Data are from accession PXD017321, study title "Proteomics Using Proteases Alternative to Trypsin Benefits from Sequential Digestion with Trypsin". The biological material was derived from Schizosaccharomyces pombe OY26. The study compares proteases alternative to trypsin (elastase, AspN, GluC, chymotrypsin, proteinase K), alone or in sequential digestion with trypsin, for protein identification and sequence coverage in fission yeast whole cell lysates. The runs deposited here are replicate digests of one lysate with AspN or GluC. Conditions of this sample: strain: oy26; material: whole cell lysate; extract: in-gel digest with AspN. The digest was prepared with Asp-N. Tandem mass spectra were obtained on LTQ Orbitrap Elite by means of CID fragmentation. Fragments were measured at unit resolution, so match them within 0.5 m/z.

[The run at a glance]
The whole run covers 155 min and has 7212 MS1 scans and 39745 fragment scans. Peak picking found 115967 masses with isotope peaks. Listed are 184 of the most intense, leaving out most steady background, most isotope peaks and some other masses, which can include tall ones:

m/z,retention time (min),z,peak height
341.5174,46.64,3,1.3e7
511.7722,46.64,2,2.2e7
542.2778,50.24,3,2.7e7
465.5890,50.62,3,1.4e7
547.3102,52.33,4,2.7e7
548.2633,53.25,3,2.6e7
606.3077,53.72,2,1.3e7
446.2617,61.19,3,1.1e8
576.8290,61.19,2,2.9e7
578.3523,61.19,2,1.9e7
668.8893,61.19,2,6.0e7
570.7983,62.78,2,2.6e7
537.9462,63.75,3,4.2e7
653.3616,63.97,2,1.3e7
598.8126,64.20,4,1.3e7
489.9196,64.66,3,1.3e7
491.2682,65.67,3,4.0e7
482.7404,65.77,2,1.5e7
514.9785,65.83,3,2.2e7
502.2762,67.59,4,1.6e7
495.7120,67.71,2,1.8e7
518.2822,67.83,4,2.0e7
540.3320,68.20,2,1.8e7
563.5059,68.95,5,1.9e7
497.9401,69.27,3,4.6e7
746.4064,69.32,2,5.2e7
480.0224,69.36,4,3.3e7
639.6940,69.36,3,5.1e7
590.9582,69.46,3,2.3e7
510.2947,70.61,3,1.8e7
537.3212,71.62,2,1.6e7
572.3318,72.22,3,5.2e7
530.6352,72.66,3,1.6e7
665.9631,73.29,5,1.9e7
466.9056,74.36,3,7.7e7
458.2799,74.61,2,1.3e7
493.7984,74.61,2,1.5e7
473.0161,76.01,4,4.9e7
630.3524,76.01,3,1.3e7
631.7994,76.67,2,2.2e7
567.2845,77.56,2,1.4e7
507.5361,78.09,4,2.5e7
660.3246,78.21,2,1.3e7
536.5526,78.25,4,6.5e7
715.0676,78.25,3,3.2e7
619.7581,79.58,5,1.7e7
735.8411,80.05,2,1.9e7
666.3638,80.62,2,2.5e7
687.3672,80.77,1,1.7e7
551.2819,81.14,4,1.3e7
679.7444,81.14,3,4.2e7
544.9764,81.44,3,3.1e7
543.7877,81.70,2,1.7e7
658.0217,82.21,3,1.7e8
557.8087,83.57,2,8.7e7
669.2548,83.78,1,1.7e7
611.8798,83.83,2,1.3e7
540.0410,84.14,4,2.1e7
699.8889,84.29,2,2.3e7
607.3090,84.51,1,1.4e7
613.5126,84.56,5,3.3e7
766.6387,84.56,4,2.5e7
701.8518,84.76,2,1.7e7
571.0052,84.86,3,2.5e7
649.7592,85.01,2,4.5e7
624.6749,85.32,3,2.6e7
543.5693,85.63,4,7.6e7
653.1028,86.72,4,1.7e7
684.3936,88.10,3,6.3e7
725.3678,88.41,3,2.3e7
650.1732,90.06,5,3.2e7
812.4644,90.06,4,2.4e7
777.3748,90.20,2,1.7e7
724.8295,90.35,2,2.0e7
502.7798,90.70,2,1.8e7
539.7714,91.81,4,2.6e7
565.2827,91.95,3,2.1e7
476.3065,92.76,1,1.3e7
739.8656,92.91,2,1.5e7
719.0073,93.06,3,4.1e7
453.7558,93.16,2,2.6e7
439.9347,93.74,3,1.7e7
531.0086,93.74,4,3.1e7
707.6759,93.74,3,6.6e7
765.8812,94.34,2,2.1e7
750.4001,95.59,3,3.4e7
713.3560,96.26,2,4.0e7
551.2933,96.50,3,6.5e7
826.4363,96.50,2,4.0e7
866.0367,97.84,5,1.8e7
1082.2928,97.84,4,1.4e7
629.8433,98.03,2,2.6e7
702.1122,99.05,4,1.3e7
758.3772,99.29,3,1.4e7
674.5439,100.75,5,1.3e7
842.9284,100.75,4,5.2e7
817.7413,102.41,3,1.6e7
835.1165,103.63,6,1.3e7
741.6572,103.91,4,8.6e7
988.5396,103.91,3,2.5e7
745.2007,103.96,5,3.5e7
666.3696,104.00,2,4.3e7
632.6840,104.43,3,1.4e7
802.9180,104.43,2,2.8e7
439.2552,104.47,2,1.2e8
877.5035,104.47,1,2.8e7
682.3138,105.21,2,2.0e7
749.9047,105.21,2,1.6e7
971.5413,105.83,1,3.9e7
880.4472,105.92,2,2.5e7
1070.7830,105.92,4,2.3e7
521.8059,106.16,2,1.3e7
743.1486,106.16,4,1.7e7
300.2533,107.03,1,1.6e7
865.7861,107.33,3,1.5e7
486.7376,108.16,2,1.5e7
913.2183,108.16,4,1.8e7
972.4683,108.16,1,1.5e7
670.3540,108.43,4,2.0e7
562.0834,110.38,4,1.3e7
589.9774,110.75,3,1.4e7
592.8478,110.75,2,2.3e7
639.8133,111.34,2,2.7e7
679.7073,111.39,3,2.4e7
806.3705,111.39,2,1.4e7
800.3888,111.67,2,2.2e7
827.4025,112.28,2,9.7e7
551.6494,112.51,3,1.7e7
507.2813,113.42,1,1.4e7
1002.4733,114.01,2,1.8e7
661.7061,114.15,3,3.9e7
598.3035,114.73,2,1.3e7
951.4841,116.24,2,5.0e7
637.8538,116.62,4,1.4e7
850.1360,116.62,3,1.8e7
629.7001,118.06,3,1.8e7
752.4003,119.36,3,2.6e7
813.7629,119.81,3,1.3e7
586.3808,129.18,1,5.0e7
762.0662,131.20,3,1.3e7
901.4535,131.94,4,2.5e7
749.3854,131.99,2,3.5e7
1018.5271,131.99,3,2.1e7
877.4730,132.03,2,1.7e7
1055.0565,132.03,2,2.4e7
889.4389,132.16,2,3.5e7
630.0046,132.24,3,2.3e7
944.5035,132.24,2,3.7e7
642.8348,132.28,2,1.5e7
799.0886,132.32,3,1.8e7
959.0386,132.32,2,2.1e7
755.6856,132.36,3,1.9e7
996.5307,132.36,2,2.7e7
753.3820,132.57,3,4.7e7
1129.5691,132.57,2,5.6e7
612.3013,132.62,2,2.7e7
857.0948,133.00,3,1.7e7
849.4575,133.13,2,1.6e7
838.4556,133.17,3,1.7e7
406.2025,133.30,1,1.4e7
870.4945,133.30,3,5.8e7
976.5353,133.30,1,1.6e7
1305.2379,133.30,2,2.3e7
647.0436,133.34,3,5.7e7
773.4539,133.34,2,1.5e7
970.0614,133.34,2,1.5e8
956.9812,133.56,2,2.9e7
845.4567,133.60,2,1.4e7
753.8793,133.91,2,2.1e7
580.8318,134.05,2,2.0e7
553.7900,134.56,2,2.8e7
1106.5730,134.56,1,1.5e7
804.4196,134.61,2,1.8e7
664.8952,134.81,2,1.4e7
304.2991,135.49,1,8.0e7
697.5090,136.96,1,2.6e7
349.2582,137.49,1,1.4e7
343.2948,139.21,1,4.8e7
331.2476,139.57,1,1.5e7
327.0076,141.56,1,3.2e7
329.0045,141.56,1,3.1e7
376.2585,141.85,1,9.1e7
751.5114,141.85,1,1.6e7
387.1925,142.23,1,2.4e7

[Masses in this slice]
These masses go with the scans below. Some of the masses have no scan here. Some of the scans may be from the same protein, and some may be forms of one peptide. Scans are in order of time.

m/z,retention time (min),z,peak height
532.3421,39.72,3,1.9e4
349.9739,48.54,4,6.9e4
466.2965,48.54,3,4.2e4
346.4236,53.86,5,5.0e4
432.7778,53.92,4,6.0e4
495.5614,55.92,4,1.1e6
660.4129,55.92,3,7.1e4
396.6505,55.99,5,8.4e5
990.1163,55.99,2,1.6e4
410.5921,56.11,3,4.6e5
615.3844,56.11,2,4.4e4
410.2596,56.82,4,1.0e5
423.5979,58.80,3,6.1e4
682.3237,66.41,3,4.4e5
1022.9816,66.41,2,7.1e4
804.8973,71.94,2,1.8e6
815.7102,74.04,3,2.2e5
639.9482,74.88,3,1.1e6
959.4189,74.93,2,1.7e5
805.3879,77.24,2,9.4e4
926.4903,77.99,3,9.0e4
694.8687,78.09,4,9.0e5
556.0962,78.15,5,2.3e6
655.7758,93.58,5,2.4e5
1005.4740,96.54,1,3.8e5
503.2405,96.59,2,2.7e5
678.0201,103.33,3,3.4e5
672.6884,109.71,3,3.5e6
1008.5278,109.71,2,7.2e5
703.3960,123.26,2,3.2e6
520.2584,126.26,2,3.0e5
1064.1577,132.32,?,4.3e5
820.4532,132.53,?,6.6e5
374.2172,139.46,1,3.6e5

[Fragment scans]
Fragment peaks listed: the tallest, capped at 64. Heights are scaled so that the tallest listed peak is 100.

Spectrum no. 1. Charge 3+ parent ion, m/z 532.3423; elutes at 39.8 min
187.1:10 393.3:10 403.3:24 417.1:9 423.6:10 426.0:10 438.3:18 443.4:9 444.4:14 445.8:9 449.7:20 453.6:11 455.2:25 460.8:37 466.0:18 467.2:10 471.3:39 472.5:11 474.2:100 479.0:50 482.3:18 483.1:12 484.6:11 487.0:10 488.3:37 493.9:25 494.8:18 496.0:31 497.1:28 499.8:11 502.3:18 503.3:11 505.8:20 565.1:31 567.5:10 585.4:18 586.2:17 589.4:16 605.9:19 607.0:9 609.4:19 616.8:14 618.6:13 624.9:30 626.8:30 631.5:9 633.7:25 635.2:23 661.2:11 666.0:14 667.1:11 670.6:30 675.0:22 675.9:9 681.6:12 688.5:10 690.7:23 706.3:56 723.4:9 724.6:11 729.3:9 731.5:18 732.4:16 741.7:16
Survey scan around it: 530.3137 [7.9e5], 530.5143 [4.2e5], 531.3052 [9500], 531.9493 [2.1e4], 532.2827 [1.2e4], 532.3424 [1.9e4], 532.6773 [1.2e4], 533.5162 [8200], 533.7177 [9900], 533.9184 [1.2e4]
Likeliest peptide: LAAAVVKGRKVAANVK (prob. 0.99)
Source protein: 3-isopropylmalate dehydratase (leu2, O14289)
Assignments:
| m/z | ion |
|---|---|
| 443.4 | y8²⁺ |
| 502.3 | y5 |
| 585.4 | y11²⁺ |
| 618.6 | b13²⁺ |
| 635.2 | y12²⁺ |
| 670.6 | y13²⁺ |
| 706.3 | y14²⁺ |
| 729.3 | y7 |
| 741.7 | y15²⁺ |

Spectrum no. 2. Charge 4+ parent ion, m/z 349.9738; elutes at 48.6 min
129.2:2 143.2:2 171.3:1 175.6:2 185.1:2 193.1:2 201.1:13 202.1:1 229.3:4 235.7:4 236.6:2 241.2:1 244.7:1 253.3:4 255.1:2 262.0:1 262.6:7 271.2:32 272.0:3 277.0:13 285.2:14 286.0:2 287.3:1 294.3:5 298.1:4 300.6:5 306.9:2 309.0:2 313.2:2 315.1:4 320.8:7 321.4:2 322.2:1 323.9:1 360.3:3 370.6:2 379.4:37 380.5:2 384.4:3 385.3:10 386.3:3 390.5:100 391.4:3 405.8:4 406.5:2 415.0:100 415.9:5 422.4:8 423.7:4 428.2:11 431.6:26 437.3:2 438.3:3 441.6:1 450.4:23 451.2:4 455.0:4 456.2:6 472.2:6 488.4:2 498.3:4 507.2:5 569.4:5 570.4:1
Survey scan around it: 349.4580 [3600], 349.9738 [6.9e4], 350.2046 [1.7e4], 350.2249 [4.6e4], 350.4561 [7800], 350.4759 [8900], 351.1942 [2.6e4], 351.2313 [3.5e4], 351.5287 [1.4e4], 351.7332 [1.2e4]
Likeliest peptide: DLRLAAAVVKGRK (prob. 0.99)
Source protein: 3-isopropylmalate dehydratase (leu2, O14289)
Assignments:
| m/z | ion |
|---|---|
| 201.1 | a2 |
| 229.3 | b2 |
| 277.0 | y8³⁺ |
| 285.2 | y2-H2O or b5²⁺ |
| 360.3 | y3 |
| 379.4 | y7²⁺ |
| 385.3 | b3 |
| 386.3 | b3 iso1 |
| 390.5 | y11³⁺ |
| 415.0 | y8²⁺ |
| 428.2 | y12³⁺ |
| 450.4 | y9²⁺ |
| 488.4 | y4 |
| 498.3 | b4 |

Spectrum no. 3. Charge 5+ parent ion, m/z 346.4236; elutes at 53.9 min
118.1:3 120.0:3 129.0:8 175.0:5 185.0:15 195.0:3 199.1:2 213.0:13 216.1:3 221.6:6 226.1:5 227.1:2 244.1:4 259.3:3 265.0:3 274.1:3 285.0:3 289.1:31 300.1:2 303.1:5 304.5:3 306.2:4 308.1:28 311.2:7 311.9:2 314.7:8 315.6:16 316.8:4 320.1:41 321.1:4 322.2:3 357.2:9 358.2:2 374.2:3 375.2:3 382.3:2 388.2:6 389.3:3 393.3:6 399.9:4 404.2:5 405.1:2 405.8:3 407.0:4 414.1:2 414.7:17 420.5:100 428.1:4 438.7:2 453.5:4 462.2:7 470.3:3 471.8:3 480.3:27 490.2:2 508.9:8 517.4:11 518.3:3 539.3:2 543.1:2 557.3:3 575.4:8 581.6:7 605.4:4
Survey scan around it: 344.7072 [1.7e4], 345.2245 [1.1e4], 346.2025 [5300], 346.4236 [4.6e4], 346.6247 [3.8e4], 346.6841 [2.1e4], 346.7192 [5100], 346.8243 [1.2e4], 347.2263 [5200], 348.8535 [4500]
Likeliest peptide: DKIIPKQFLKTIKR (prob. 0.99)
Source protein: 3-isopropylmalate dehydratase (leu2, O14289)
Assignments:
| m/z | ion |
|---|---|
| 120.0 | Imm-F |
| 175.0 | y1 |
| 244.1 | b2 |
| 303.1 | y2 |
| 357.2 | b3 |
| 358.2 | b3 iso1 |
| 420.5 | y10³⁺ |
| 470.3 | b4 |
| 517.4 | y4 or y8²⁺ |

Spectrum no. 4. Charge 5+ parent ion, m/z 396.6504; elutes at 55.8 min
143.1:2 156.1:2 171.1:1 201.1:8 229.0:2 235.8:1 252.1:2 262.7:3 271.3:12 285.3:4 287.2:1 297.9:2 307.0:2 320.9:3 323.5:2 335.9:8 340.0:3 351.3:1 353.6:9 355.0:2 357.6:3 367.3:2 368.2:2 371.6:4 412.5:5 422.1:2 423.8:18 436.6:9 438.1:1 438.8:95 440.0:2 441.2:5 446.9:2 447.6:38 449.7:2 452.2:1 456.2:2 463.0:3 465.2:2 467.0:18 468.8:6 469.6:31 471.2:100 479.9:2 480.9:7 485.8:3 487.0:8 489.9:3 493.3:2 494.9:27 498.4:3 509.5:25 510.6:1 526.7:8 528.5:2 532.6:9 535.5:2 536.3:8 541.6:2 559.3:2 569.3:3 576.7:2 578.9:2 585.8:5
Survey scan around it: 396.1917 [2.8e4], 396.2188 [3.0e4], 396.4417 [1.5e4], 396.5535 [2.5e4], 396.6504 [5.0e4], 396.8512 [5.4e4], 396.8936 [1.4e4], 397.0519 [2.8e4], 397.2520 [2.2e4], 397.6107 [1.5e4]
Against scan 2, this peptide measures about 582.35 Da heavier. Shared peaks include that scan's b2 and b4. Shifted by that mass, divided by the ion's charge: scan 2's y8³⁺ to 471.2 (y14³⁺ here).
Likeliest peptide: DLRLAAAVVKGRKVAANVK (prob. 0.95)
Source protein: 3-isopropylmalate dehydratase (leu2, O14289)
Assignments:
| m/z | ion |
|---|---|
| 201.1 | a2 |
| 229.0 | b2 |
| 423.8 | y12³⁺ |
| 447.6 | y13³⁺ |
| 471.2 | y14³⁺ |
| 494.9 | y15³⁺ |
| 498.4 | b4 |
| 532.6 | y16³⁺ |
| 536.3 | y10²⁺ |
| 569.3 | b5 |

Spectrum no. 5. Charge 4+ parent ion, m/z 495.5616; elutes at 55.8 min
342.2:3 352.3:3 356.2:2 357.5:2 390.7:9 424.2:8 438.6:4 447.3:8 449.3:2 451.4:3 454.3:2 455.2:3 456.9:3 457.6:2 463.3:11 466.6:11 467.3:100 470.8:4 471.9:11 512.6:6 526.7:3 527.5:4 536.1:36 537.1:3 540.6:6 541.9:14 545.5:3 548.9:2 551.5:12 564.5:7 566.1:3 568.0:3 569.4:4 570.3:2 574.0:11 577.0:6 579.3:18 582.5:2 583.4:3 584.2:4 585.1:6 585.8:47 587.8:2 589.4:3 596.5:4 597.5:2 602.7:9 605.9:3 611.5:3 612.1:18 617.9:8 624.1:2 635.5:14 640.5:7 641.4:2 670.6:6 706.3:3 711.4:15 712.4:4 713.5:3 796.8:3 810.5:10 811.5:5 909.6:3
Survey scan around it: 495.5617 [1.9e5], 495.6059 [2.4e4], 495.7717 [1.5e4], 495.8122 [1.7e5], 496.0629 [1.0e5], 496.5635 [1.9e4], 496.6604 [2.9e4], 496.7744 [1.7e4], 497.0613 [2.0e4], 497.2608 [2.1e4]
Likeliest peptide: DLRLAAAVVKGRKVAANVK (prob. 0.99)
Source protein: 3-isopropylmalate dehydratase (leu2, O14289)
Assignments:
| m/z | ion |
|---|---|
| 390.7 | y11³⁺ |
| 471.9 | y9²⁺ |
| 536.1 | y10²⁺ |
| 569.4 | b5 |
| 585.8 | y11²⁺ |
| 612.1 | b18³⁺ |
| 640.5 | b6 |
| 641.4 | b6 iso1 |
| 711.4 | b7 |
| 712.4 | b7 iso1 |
| 810.5 | b8 or b16²⁺ |
| 909.6 | b9 |

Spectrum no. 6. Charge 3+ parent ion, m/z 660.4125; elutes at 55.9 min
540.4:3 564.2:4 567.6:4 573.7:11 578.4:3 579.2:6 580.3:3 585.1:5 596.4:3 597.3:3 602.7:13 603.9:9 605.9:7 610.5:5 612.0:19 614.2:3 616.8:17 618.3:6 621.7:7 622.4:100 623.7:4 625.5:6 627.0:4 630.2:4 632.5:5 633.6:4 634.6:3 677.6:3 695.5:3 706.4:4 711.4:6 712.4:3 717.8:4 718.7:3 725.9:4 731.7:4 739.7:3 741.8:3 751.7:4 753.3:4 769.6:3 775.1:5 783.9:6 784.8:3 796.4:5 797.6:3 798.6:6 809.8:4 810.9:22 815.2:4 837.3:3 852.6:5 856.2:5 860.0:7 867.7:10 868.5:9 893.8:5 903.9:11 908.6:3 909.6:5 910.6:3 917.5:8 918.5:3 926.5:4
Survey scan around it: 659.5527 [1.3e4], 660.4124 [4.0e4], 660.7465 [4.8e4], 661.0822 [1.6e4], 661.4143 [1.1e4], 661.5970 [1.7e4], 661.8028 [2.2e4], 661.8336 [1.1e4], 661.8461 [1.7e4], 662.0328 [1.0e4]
Likeliest peptide: DLRLAAAVVKGRKVAANVK (prob. 0.99)
Source protein: 3-isopropylmalate dehydratase (leu2, O14289)
Assignments:
| m/z | ion |
|---|---|
| 612.0 | b18³⁺ |
| 622.4 | y18³⁺ or b6-H2O |
| 810.9 | b16²⁺ |
| 909.6 | b9 |
| 910.6 | b9 iso1 |

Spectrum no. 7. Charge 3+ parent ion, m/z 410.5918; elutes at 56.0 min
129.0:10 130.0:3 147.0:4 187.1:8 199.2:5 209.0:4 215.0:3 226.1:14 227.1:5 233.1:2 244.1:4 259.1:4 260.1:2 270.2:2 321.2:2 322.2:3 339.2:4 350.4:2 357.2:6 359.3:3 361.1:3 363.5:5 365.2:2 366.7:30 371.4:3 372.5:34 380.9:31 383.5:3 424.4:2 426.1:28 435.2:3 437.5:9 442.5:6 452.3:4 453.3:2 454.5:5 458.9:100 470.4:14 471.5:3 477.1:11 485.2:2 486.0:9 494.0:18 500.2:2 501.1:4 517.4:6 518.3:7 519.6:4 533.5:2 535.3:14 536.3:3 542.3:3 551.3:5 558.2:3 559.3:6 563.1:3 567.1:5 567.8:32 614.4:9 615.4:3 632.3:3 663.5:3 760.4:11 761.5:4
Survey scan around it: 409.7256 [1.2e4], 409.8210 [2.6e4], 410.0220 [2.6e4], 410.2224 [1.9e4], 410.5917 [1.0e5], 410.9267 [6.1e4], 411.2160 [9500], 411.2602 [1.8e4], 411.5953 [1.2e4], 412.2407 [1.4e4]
Compared with scan 3, this peptide measures about 498.33 Da lighter. Shared peaks include scan 3's b2, b3 and b4.
Likeliest peptide: DKIIPKQFLK (prob. 0.99)
Source protein: 3-isopropylmalate dehydratase (leu2, O14289)
Assignments:
| m/z | ion |
|---|---|
| 129.0 | y1-H2O |
| 147.0 | y1 |
| 226.1 | b2-H2O |
| 244.1 | b2 |
| 357.2 | b3 |
| 372.5 | y9³⁺ |
| 380.9 | y6²⁺ |
| 437.5 | y7²⁺ |
| 452.3 | b4-H2O |
| 470.4 | b4 |
| 471.5 | b4 iso1 |
| 486.0 | b8²⁺ |
| 494.0 | y8²⁺ |
| 535.3 | y4 |
| 536.3 | y4 iso1 |
| 542.3 | b9²⁺ |
| 663.5 | y5 |
| 760.4 | y6 |
| 761.5 | y6 iso1 |

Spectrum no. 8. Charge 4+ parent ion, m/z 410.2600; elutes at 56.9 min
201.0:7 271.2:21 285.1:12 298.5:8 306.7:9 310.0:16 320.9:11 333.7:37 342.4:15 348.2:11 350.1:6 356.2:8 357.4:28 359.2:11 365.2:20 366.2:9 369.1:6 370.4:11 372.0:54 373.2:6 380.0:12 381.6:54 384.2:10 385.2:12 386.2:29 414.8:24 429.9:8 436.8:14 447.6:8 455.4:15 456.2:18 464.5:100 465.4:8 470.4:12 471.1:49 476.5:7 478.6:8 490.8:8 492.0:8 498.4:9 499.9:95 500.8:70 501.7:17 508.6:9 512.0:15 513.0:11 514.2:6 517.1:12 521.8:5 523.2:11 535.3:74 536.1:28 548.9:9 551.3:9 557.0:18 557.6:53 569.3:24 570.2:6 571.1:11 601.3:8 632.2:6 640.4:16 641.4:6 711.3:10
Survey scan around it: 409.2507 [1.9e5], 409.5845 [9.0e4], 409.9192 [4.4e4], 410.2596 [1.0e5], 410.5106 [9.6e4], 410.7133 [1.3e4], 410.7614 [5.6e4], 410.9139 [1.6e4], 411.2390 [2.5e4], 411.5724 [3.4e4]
Against scan 2, the neutral mass is about 241.14 Da heavier. Shared peaks include scan 2's b3 and b4. Moved by the same mass, divided by the ion's charge: that scan's y3 to 601.3 (y6 here), y7²⁺ to 499.9 (y10²⁺ here), y8²⁺ to 535.3 (y11²⁺ here), y9²⁺ to 571.1 (y12²⁺ here).
Likeliest peptide: DLRLAAAVVKGRKVAA (prob. 0.99)
Source protein: 3-isopropylmalate dehydratase (leu2, O14289)
Assignments:
| m/z | ion |
|---|---|
| 201.0 | a2 |
| 285.1 | b5²⁺ |
| 320.9 | b6²⁺ |
| 333.7 | y10³⁺ |
| 385.2 | b3 |
| 414.8 | y8²⁺ |
| 455.4 | b9²⁺ |
| 464.5 | y9²⁺ |
| 498.4 | b4 |
| 499.9 | y10²⁺ |
| 535.3 | y11²⁺ |
| 569.3 | b5 |
| 570.2 | b5 iso1 |
| 571.1 | y12²⁺ |
| 601.3 | y6 |
| 640.4 | b6 |
| 641.4 | b6 iso1 |
| 711.3 | b7 |

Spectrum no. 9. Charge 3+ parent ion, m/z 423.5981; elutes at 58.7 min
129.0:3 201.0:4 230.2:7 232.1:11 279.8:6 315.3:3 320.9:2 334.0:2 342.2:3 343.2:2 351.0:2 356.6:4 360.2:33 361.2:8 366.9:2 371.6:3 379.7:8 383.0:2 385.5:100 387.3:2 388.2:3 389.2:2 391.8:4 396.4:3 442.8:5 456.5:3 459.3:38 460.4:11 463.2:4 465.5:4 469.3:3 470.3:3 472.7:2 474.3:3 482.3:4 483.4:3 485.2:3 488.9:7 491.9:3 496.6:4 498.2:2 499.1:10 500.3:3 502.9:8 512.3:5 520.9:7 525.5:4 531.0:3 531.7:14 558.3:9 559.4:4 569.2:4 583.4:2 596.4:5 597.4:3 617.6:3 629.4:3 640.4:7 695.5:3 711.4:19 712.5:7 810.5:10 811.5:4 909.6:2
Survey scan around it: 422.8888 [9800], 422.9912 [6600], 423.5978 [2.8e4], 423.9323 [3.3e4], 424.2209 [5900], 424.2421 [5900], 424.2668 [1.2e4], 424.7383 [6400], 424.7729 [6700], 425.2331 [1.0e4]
Compared with scan 2, this peptide measures about 128.09 Da lighter. Moved by the same mass, divided by the ion's charge: that scan's y3 to 232.1 (y2 here), y4 to 360.2 (y3 here), y7²⁺ to 315.3 (y6²⁺ here), y12³⁺ to 385.5 (y11³⁺ here).
Likeliest peptide: DLRLAAAVVKGR (prob. 0.99)
Source protein: 3-isopropylmalate dehydratase (leu2, O14289)
Assignments:
| m/z | ion |
|---|---|
| 232.1 | y2 |
| 315.3 | y6²⁺ |
| 360.2 | y3 |
| 361.2 | y3 iso1 |
| 385.5 | y11³⁺ |
| 442.8 | y9²⁺ |
| 459.3 | y4 |
| 460.4 | y4 iso1 |
| 520.9 | y10²⁺ |
| 558.3 | y5 |
| 559.4 | y5 iso1 |
| 629.4 | y6 |
| 640.4 | b6 |
| 711.4 | b7 |
| 712.5 | b7 iso1 |
| 810.5 | b8 |
| 811.5 | b8 iso1 |
| 909.6 | b9 |

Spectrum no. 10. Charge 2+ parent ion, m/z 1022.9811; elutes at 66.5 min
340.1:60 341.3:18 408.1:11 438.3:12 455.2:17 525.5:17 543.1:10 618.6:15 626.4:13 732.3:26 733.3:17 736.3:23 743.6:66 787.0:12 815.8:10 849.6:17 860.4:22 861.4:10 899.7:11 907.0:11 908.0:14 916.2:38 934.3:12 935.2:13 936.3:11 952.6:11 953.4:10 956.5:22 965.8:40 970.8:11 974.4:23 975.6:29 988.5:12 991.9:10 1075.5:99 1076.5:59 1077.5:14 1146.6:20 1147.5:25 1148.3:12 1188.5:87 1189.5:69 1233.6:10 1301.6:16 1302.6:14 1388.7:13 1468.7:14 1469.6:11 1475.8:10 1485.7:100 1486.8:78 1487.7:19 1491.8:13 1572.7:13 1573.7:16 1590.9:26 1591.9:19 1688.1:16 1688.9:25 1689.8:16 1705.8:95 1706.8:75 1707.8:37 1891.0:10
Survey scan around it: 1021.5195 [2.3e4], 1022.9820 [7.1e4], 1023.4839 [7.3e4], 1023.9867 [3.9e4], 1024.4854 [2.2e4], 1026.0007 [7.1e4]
Likeliest peptide: DVSNGSPSIITNKNYDPSH (prob. 0.99)
Source protein: 3-isopropylmalate dehydratase (leu2, O14289)
Assignments:
| m/z | ion |
|---|---|
| 340.1 | y3 |
| 455.2 | y4 or b5-H2O |
| 543.1 | b6-NH3 |
| 732.3 | y6 |
| 743.6 | y13²⁺ |
| 787.0 | y14²⁺ or b15-H2O²⁺ |
| 860.4 | y7 |
| 861.4 | y7 iso1 |
| 916.2 | y17²⁺ |
| 956.5 | y8-H2O or y18-H2O²⁺ |
| 965.8 | y18²⁺ |
| 974.4 | y8 |
| 1075.5 | y9 |
| 1076.5 | y9 iso1 |
| 1188.5 | y10 |
| 1189.5 | y10 iso1 |
| 1301.6 | y11 |
| 1302.6 | y11 iso1 |
| 1388.7 | y12 |
| 1485.7 | y13 |
| 1486.8 | y13 iso1 |
| 1572.7 | y14 |
| 1573.7 | b15-NH3 |
| 1590.9 | b15 |
| 1591.9 | b15 iso1 |
| 1705.8 | b16 |
| 1706.8 | b16 iso1 |

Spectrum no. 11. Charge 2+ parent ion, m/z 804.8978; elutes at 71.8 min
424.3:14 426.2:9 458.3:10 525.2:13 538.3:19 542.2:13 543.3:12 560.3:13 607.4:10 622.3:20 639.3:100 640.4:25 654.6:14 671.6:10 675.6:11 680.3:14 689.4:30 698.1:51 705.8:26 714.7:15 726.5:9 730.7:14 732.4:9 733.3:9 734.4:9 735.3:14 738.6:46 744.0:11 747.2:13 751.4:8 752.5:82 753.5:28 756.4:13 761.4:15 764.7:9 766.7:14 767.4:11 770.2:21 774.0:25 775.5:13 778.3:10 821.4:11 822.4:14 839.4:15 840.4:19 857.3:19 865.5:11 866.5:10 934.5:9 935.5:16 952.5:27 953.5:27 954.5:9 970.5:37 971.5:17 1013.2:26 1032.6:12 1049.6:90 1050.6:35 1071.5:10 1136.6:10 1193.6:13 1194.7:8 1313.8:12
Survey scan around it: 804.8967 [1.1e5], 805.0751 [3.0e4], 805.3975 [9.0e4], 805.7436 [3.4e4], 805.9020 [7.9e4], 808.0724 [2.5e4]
Compared with scan 10, this peptide measures about 436.17 Da lighter. Moved by the same mass: scan 10's y7 to 424.3 (y3 here), y8 to 538.3 (y4 here), y9 to 639.3 (y5 here), y10 to 752.5 (y6 here), y11 to 865.5 (y7 here).
Likeliest peptide: DVSNGSPSIITNKNY (prob. 0.99)
Source protein: 3-isopropylmalate dehydratase (leu2, O14289)
Assignments:
| m/z | ion |
|---|---|
| 424.3 | y3 |
| 538.3 | y4 |
| 542.2 | b6-H2O |
| 560.3 | b6 |
| 622.3 | y5-NH3 |
| 639.3 | y5 |
| 640.4 | y5 iso1 |
| 698.1 | y13²⁺ |
| 735.3 | y6-NH3 |
| 738.6 | y14-H2O²⁺ |
| 752.5 | y6 |
| 753.5 | y6 iso1 |
| 839.4 | b9-H2O |
| 840.4 | b9-NH3 |
| 857.3 | b9 |
| 865.5 | y7 |
| 934.5 | y8-H2O |
| 935.5 | y8-NH3 |
| 952.5 | y8 or b10-H2O |
| 970.5 | b10 |
| 971.5 | b10 iso1 |
| 1032.6 | y9-NH3 |
| 1049.6 | y9 |
| 1050.6 | y9 iso1 |
| 1071.5 | b11 |
| 1136.6 | y10 |
| 1193.6 | y11 |
| 1194.7 | y11 iso1 |
| 1313.8 | b13 |

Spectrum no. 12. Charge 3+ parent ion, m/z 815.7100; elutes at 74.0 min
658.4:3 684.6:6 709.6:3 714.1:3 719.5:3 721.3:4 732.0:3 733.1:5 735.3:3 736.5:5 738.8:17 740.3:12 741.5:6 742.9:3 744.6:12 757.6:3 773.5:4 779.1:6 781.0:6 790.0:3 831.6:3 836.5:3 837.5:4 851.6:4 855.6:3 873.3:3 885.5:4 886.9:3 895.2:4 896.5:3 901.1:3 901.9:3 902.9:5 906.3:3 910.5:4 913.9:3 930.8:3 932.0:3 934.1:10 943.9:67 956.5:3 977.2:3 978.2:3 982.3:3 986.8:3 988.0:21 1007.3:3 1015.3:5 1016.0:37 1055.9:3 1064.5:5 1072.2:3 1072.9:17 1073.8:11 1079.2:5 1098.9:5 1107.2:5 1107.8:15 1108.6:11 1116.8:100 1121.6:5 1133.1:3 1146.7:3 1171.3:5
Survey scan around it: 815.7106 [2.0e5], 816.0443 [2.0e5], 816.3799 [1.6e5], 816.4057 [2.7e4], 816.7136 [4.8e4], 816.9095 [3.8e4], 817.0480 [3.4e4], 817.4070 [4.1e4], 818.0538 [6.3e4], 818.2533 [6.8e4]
Likeliest peptide: DVSNGSPSIITNKNYDPSHDVEG (prob. 0.99)
Source protein: 3-isopropylmalate dehydratase (leu2, O14289)
Assignments:
| m/z | ion |
|---|---|
| 740.3 | y7 |
| 741.5 | y7 iso1 |
| 744.6 | y21³⁺ |
| 943.9 | y17²⁺ |
| 1072.9 | y20²⁺ |

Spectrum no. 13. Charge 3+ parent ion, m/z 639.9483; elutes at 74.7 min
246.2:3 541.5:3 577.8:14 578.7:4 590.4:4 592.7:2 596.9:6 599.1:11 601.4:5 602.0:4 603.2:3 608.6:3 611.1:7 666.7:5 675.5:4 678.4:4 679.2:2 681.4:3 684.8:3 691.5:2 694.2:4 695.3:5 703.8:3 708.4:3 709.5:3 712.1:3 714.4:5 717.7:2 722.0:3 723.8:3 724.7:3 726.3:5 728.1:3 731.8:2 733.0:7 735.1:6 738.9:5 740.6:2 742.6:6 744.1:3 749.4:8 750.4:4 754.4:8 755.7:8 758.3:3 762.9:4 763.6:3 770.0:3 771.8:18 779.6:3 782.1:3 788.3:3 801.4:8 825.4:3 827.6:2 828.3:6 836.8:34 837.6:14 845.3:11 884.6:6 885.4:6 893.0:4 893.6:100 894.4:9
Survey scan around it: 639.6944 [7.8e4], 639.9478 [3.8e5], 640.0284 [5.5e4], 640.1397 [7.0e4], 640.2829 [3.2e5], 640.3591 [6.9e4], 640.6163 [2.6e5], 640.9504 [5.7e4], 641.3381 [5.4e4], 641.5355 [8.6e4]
Likeliest peptide: DNFGC[+57.0215]GSSREHAPWALN (prob. 0.99)
Source protein: 3-isopropylmalate dehydratase (leu2, O14289)
Assignments:
| m/z | ion |
|---|---|
| 246.2 | y2 |
| 771.8 | y14²⁺ |
| 801.4 | b14²⁺ |
| 825.4 | b8 |
| 836.8 | b15²⁺ |
| 845.3 | y15²⁺ |
| 893.6 | b16²⁺ |

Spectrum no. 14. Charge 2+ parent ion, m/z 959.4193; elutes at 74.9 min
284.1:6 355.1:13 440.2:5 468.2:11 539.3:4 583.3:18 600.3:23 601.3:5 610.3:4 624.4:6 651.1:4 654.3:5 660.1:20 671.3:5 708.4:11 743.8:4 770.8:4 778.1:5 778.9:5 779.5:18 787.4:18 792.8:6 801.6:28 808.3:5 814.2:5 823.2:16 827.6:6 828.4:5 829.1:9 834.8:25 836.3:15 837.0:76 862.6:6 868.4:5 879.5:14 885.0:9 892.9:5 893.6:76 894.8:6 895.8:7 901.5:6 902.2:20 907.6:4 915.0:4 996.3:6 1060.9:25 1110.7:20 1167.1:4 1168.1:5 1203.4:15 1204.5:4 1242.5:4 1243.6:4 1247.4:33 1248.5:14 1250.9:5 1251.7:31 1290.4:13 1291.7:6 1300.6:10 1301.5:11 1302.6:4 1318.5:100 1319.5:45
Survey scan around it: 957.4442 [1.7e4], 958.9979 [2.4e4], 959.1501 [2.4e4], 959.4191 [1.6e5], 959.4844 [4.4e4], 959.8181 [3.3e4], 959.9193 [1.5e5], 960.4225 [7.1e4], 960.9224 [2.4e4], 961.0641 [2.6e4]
Same neutral mass as scan 13, in a different charge state and at about the same time. Shared peaks include scan 13's b14²⁺, b15²⁺ and b16²⁺.
Likeliest peptide: DNFGC[+57.0215]GSSREHAPWALN (prob. 0.99)
Source protein: 3-isopropylmalate dehydratase (leu2, O14289)
Assignments:
| m/z | ion |
|---|---|
| 583.3 | y5-NH3 |
| 600.3 | y5 |
| 601.3 | y5 iso1 |
| 651.1 | b6 |
| 671.3 | y6 |
| 708.4 | b13²⁺ |
| 801.6 | b14²⁺ |
| 837.0 | b15²⁺ |
| 893.6 | b16²⁺ |
| 902.2 | y16²⁺ |
| 1110.7 | b10 |
| 1247.4 | b11 |
| 1248.5 | b11 iso1 |
| 1300.6 | b12-H2O |
| 1301.5 | b12-NH3 |
| 1302.6 | b12-NH3 iso1 |
| 1318.5 | b12 |
| 1319.5 | b12 iso1 |

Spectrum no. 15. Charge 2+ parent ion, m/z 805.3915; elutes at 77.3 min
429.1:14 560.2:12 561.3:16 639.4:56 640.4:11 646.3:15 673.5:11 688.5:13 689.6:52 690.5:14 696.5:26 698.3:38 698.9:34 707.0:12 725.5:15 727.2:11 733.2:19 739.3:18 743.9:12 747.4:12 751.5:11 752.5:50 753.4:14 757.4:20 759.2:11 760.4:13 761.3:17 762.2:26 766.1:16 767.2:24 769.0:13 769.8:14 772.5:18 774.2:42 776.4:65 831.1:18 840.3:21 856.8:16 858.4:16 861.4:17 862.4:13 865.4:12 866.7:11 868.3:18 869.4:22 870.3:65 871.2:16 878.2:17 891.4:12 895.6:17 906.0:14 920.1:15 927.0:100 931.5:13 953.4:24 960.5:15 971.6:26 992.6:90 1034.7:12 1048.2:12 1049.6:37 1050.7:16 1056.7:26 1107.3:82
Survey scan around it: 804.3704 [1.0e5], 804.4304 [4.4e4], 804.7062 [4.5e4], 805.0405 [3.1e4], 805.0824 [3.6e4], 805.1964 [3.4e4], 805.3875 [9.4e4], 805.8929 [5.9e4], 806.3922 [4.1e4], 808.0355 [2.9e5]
Compared with scan 11, the neutral mass is about 0.99 Da heavier. Shared peaks include that scan's y5, y6, y7, y9 and y13²⁺.
Likeliest peptide: DVSN[+0.9840]GSPSIITNKNY (prob. 0.85); else other (prob. 0.15)
Source protein: 3-isopropylmalate dehydratase (leu2, O14289)
Assignments:
| m/z | ion |
|---|---|
| 561.3 | b6 |
| 639.4 | y5 |
| 698.3 | y13²⁺ |
| 752.5 | y6 |
| 753.4 | y6 iso1 |
| 840.3 | b9-H2O |
| 858.4 | b9 |
| 865.4 | y7 |
| 971.6 | b10 |
| 1049.6 | y9 |
| 1050.7 | y9 iso1 |

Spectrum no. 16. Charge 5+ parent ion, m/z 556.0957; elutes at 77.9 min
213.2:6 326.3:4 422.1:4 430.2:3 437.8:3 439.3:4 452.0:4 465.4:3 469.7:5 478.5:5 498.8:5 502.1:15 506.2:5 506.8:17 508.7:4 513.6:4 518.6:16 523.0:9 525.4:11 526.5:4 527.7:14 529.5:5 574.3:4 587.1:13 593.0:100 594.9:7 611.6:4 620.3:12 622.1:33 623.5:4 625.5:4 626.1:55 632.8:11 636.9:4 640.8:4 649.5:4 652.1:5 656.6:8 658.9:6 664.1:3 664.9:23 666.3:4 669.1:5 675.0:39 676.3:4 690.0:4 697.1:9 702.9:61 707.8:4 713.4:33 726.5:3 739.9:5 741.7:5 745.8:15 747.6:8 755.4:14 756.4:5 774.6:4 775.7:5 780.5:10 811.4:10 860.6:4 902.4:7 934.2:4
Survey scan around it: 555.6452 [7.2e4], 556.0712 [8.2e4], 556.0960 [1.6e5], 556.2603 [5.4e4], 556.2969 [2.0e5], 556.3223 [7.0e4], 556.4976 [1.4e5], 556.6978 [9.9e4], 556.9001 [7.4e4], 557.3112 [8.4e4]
Likeliest peptide: DGKEIPDFVLNREPYRHATVLVAH (prob. 0.99)
Source protein: 3-isopropylmalate dehydratase (leu2, O14289)
Assignments:
| m/z | ion |
|---|---|
| 326.3 | y3 |
| 430.2 | b4 |
| 439.3 | y4 |
| 525.4 | b5-H2O |
| 526.5 | b5-H2O iso1 |
| 593.0 | y15³⁺ |
| 626.1 | y16³⁺ |
| 632.8 | y11²⁺ |
| 675.0 | y17³⁺ |
| 697.1 | y12²⁺ |
| 713.4 | y18³⁺ or b18³⁺ |
| 745.8 | y19³⁺ |
| 755.4 | b7 |
| 756.4 | b7 iso1 |
| 780.5 | b20³⁺ |
| 902.4 | b8 |

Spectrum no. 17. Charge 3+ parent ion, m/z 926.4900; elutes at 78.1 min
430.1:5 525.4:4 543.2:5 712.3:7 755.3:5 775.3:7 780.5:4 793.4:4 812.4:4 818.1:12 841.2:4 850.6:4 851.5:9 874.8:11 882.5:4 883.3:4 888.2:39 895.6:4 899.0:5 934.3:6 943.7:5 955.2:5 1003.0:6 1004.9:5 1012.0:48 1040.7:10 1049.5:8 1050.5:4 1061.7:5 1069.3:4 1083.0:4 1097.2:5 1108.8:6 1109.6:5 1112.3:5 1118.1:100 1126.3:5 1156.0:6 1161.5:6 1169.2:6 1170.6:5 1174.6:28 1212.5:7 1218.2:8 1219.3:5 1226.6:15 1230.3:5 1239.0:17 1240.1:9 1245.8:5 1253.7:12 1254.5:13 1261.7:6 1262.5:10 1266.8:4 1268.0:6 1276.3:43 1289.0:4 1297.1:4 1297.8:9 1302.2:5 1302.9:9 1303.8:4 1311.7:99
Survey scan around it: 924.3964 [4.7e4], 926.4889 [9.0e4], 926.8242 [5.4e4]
Likeliest peptide: DGKEIPDFVLN[+0.9840]REPYRHATVLVAH (prob. 0.85); else other (prob. 0.15)
Source protein: 3-isopropylmalate dehydratase (leu2, O14289)
Assignments:
| m/z | ion |
|---|---|
| 430.1 | b4 |
| 525.4 | b5-H2O |
| 543.2 | b5 |
| 755.3 | b7 |
| 818.1 | b21³⁺ |
| 851.5 | b22³⁺ |
| 874.8 | b23³⁺ |
| 888.2 | b15²⁺ |
| 1012.0 | y17²⁺ |
| 1118.1 | y19²⁺ |
| 1174.6 | y20²⁺ |
| 1226.6 | b21²⁺ |
| 1239.0 | y21²⁺ |
| 1276.3 | b22²⁺ |
| 1302.9 | b23-H2O²⁺ or y22²⁺ |
| 1311.7 | b23²⁺ |

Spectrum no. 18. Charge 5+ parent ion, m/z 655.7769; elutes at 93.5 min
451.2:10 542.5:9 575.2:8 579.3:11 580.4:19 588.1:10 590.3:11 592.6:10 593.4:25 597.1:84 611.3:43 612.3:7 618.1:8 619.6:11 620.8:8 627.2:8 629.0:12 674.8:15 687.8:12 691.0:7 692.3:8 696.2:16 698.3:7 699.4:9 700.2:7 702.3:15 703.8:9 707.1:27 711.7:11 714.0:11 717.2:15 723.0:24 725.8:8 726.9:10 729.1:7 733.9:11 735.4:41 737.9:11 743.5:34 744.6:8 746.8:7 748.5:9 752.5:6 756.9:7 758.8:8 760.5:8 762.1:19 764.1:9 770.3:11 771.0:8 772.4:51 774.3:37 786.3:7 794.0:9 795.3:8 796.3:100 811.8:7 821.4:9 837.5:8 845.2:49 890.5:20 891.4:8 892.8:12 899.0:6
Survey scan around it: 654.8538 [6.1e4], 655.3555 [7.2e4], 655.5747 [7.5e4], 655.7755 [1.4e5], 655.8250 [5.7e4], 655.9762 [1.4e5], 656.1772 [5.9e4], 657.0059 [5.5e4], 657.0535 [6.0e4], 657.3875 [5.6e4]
Likeliest peptide: DKIIPKQFLKTIKRTGLGQFAFYEIRY isolated at M+1 (prob. 0.90)
Source protein: 3-isopropylmalate dehydratase (leu2, O14289)
Assignments:
| m/z | ion |
|---|---|
| 451.2 | y3 |
| 542.5 | b9²⁺ |
| 580.4 | y4 |
| 743.5 | y5 |
| 744.6 | y5 iso1 |
| 890.5 | y6 |
| 891.4 | y6 iso1 |

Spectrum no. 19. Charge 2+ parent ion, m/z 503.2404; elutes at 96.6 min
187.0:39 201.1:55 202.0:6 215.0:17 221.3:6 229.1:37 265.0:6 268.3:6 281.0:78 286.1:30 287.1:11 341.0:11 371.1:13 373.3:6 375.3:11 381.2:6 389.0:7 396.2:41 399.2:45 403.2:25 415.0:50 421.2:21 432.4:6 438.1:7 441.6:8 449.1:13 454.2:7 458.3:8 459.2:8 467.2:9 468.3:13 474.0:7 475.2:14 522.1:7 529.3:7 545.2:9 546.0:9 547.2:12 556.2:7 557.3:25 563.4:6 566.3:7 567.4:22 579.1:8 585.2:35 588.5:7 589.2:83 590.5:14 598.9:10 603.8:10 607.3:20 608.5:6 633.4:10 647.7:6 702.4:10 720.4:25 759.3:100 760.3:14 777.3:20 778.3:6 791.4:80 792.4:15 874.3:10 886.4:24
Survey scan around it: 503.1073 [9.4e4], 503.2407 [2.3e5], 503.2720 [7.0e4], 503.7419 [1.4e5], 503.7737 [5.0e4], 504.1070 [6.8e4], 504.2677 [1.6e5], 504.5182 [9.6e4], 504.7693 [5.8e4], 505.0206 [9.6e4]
Likeliest peptide: DIGLSVDDAT (prob. 0.99)
Source protein: 3-isopropylmalate dehydratase (leu2, O14289)
Assignments:
| m/z | ion |
|---|---|
| 201.1 | a2 |
| 229.1 | b2 |
| 286.1 | b3 |
| 371.1 | a4 |
| 381.2 | b4-H2O |
| 399.2 | b4 |
| 421.2 | y4 |
| 557.3 | a6 |
| 585.2 | b6 |
| 607.3 | y6 |
| 720.4 | y7 |
| 777.3 | y8 |
| 778.3 | y8 iso1 |
| 886.4 | b9 |

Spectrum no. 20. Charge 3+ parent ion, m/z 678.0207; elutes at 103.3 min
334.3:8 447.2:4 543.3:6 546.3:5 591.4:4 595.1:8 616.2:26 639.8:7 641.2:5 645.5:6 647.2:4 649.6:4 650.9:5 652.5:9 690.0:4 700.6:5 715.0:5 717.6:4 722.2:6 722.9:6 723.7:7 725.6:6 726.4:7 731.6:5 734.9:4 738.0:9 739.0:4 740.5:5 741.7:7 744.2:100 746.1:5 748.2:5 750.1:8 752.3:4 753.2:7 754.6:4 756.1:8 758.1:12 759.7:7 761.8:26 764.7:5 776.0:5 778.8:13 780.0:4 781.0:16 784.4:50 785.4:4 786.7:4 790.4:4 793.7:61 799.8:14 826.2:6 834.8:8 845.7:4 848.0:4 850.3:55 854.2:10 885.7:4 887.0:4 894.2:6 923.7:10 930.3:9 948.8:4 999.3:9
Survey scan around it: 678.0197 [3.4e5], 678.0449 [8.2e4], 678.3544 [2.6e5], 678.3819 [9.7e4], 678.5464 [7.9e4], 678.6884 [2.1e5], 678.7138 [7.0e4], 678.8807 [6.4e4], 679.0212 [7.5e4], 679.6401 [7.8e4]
Likeliest peptide: DAM[+15.9949]IVPGSGLVKKMAEAEGL (prob. 0.90)
Source protein: 3-isopropylmalate dehydratase (leu2, O14289)
Assignments:
| m/z | ion |
|---|---|
| 334.3 | b3 |
| 447.2 | b4 |
| 546.3 | b5 |
| 595.1 | y11²⁺ |
| 616.2 | y18³⁺ |
| 744.2 | y15²⁺ |
| 758.1 | b15²⁺ |
| 784.4 | y16-H2O²⁺ |
| 793.7 | y16²⁺ |
| 850.3 | y17²⁺ |
| 923.7 | y18²⁺ |

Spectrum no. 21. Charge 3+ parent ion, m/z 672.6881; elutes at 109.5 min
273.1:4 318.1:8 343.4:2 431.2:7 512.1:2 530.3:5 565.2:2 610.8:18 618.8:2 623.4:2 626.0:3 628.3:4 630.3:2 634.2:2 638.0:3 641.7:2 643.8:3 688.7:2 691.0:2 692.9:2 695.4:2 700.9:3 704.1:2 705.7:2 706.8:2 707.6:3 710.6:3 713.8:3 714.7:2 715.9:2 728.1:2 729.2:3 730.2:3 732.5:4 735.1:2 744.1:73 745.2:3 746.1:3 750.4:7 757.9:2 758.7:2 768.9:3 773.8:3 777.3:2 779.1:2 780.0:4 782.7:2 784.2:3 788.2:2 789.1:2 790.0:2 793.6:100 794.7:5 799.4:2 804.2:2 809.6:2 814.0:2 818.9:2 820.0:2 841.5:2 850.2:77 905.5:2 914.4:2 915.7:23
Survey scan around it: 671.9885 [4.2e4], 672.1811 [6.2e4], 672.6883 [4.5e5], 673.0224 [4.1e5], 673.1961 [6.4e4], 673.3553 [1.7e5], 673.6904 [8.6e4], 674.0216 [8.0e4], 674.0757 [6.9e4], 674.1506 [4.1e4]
Relative to scan 20, the neutral mass is about 16.00 Da lighter. Recurring here: scan 20's y15²⁺ and y16²⁺. Shifted by that mass, divided by the ion's charge: scan 20's b4 to 431.2, b5 to 530.3, y18²⁺ to 915.7, y18³⁺ to 610.8.
Likeliest peptide: DAMIVPGSGLVKKMAEAEGL (prob. 0.99)
Source protein: 3-isopropylmalate dehydratase (leu2, O14289)
Assignments:
| m/z | ion |
|---|---|
| 431.2 | b4 |
| 530.3 | b5 |
| 610.8 | y18³⁺ |
| 744.1 | y15²⁺ |
| 793.6 | y16²⁺ |
| 850.2 | y17²⁺ or b17²⁺ |
| 915.7 | y18²⁺ |

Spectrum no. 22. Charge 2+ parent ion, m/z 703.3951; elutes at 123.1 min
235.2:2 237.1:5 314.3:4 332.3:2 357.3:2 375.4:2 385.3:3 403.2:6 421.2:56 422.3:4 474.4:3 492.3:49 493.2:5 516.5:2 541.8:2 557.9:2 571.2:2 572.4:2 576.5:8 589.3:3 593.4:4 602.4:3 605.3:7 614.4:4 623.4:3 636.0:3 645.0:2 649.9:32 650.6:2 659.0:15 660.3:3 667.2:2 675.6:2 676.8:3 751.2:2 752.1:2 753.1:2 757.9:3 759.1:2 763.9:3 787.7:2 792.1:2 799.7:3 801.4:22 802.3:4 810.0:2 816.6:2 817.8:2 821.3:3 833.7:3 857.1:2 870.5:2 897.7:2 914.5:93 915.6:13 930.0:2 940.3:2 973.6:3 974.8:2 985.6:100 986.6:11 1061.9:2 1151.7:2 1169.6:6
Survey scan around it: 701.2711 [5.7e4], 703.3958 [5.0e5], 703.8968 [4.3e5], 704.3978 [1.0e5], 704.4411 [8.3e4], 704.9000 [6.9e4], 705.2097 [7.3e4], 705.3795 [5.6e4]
Likeliest peptide: DFGIRVIIAPSFA (prob. 0.99)
Source protein: 3-isopropylmalate dehydratase (leu2, O14289)
Assignments:
| m/z | ion |
|---|---|
| 235.2 | a2 |
| 237.1 | y2 |
| 403.2 | y4-H2O |
| 421.2 | y4 |
| 422.3 | y4 iso1 |
| 492.3 | y5 |
| 493.2 | y5 iso1 |
| 576.5 | b11-H2O²⁺ |
| 589.3 | b5 |
| 605.3 | y6 |
| 649.9 | b12-H2O²⁺ |
| 659.0 | b12²⁺ |
| 801.4 | b7 |
| 802.3 | b7 iso1 |
| 914.5 | b8 |
| 915.6 | b8 iso1 |
| 973.6 | y9 |
| 974.8 | y9 iso1 |
| 985.6 | b9 |
| 986.6 | b9 iso1 |
| 1151.7 | b11-H2O |
| 1169.6 | b11 |

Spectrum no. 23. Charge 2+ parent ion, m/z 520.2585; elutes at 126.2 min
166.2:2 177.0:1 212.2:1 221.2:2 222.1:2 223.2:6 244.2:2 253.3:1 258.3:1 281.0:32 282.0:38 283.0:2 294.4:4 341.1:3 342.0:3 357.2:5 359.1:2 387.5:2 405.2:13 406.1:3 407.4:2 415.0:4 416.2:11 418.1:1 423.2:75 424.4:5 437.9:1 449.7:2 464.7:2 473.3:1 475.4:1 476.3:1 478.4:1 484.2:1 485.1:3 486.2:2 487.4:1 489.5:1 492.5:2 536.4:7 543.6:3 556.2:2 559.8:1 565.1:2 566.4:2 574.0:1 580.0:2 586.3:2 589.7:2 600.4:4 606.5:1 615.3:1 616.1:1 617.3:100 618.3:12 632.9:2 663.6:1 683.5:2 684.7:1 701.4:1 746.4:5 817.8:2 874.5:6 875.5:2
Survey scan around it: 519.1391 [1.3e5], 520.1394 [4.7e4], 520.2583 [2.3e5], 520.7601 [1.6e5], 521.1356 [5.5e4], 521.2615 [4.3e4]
Likeliest peptide: DQIFIEAGF (prob. 0.99)
Source protein: 3-isopropylmalate dehydratase (leu2, O14289)
Assignments:
| m/z | ion |
|---|---|
| 166.2 | y1 |
| 223.2 | y2 |
| 244.2 | b2 |
| 357.2 | b3 |
| 405.2 | y4-H2O |
| 406.1 | y4-H2O iso1 |
| 423.2 | y4 |
| 424.4 | y4 iso1 |
| 536.4 | y5 |
| 600.4 | b5-NH3 |
| 617.3 | b5 |
| 618.3 | b5 iso1 |
| 683.5 | y6 |
| 684.7 | y6 iso1 |
| 746.4 | b6 |
| 874.5 | b8 |
| 875.5 | b8 iso1 |

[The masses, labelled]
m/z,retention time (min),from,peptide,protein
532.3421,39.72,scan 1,LAAAVVKGRKVAANVK,leu2
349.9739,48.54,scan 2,DLRLAAAVVKGRK,leu2
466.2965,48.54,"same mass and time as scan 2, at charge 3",DLRLAAAVVKGRK,leu2
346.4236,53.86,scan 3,DKIIPKQFLKTIKR,leu2
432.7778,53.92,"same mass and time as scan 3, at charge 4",DKIIPKQFLKTIKR,leu2
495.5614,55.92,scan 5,DLRLAAAVVKGRKVAANVK,leu2
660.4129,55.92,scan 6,DLRLAAAVVKGRKVAANVK,leu2
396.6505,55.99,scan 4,DLRLAAAVVKGRKVAANVK,leu2
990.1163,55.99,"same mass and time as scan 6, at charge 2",DLRLAAAVVKGRKVAANVK,leu2
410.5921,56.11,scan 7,DKIIPKQFLK,leu2
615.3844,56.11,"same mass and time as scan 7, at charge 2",DKIIPKQFLK,leu2
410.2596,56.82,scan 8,DLRLAAAVVKGRKVAA,leu2
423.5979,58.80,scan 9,DLRLAAAVVKGR,leu2
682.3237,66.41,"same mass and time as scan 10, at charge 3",DVSNGSPSIITNKNYDPSH,leu2
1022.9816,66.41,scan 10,DVSNGSPSIITNKNYDPSH,leu2
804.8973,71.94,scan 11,DVSNGSPSIITNKNY,leu2
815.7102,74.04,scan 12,DVSNGSPSIITNKNYDPSHDVEG,leu2
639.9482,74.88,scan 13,DNFGC[+57.0215]GSSREHAPWALN,leu2
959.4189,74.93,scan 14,DNFGC[+57.0215]GSSREHAPWALN,leu2
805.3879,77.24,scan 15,DVSN[+0.9840]GSPSIITNKNY,leu2
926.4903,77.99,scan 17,DGKEIPDFVLN[+0.9840]REPYRHATVLVAH,leu2
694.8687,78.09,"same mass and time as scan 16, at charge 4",DGKEIPDFVLNREPYRHATVLVAH,leu2
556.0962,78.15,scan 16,DGKEIPDFVLNREPYRHATVLVAH,leu2
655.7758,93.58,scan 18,DKIIPKQFLKTIKRTGLGQFAFYEIRY isolated at M+1,leu2
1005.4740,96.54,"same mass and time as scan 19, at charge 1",DIGLSVDDAT,leu2
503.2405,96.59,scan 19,DIGLSVDDAT,leu2
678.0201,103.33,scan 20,DAM[+15.9949]IVPGSGLVKKMAEAEGL,leu2
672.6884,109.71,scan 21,DAMIVPGSGLVKKMAEAEGL,leu2
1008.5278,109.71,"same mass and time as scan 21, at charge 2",DAMIVPGSGLVKKMAEAEGL,leu2
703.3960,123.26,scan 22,DFGIRVIIAPSFA,leu2
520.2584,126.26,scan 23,DQIFIEAGF,leu2
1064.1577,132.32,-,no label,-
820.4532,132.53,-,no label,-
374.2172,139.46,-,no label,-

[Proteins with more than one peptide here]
- Scans 1, 2, 3, 4, 5, 6, 7, 8, 9, 10, 11, 12, 13, 14, 15, 16, 17, 18, 19, 20, 21, 22 and 23: 17 peptides of 3-isopropylmalate dehydratase (leu2, O14289). These scans cover residues 366-413, 481-513, 558-584 and 587-640 of its 758 residues.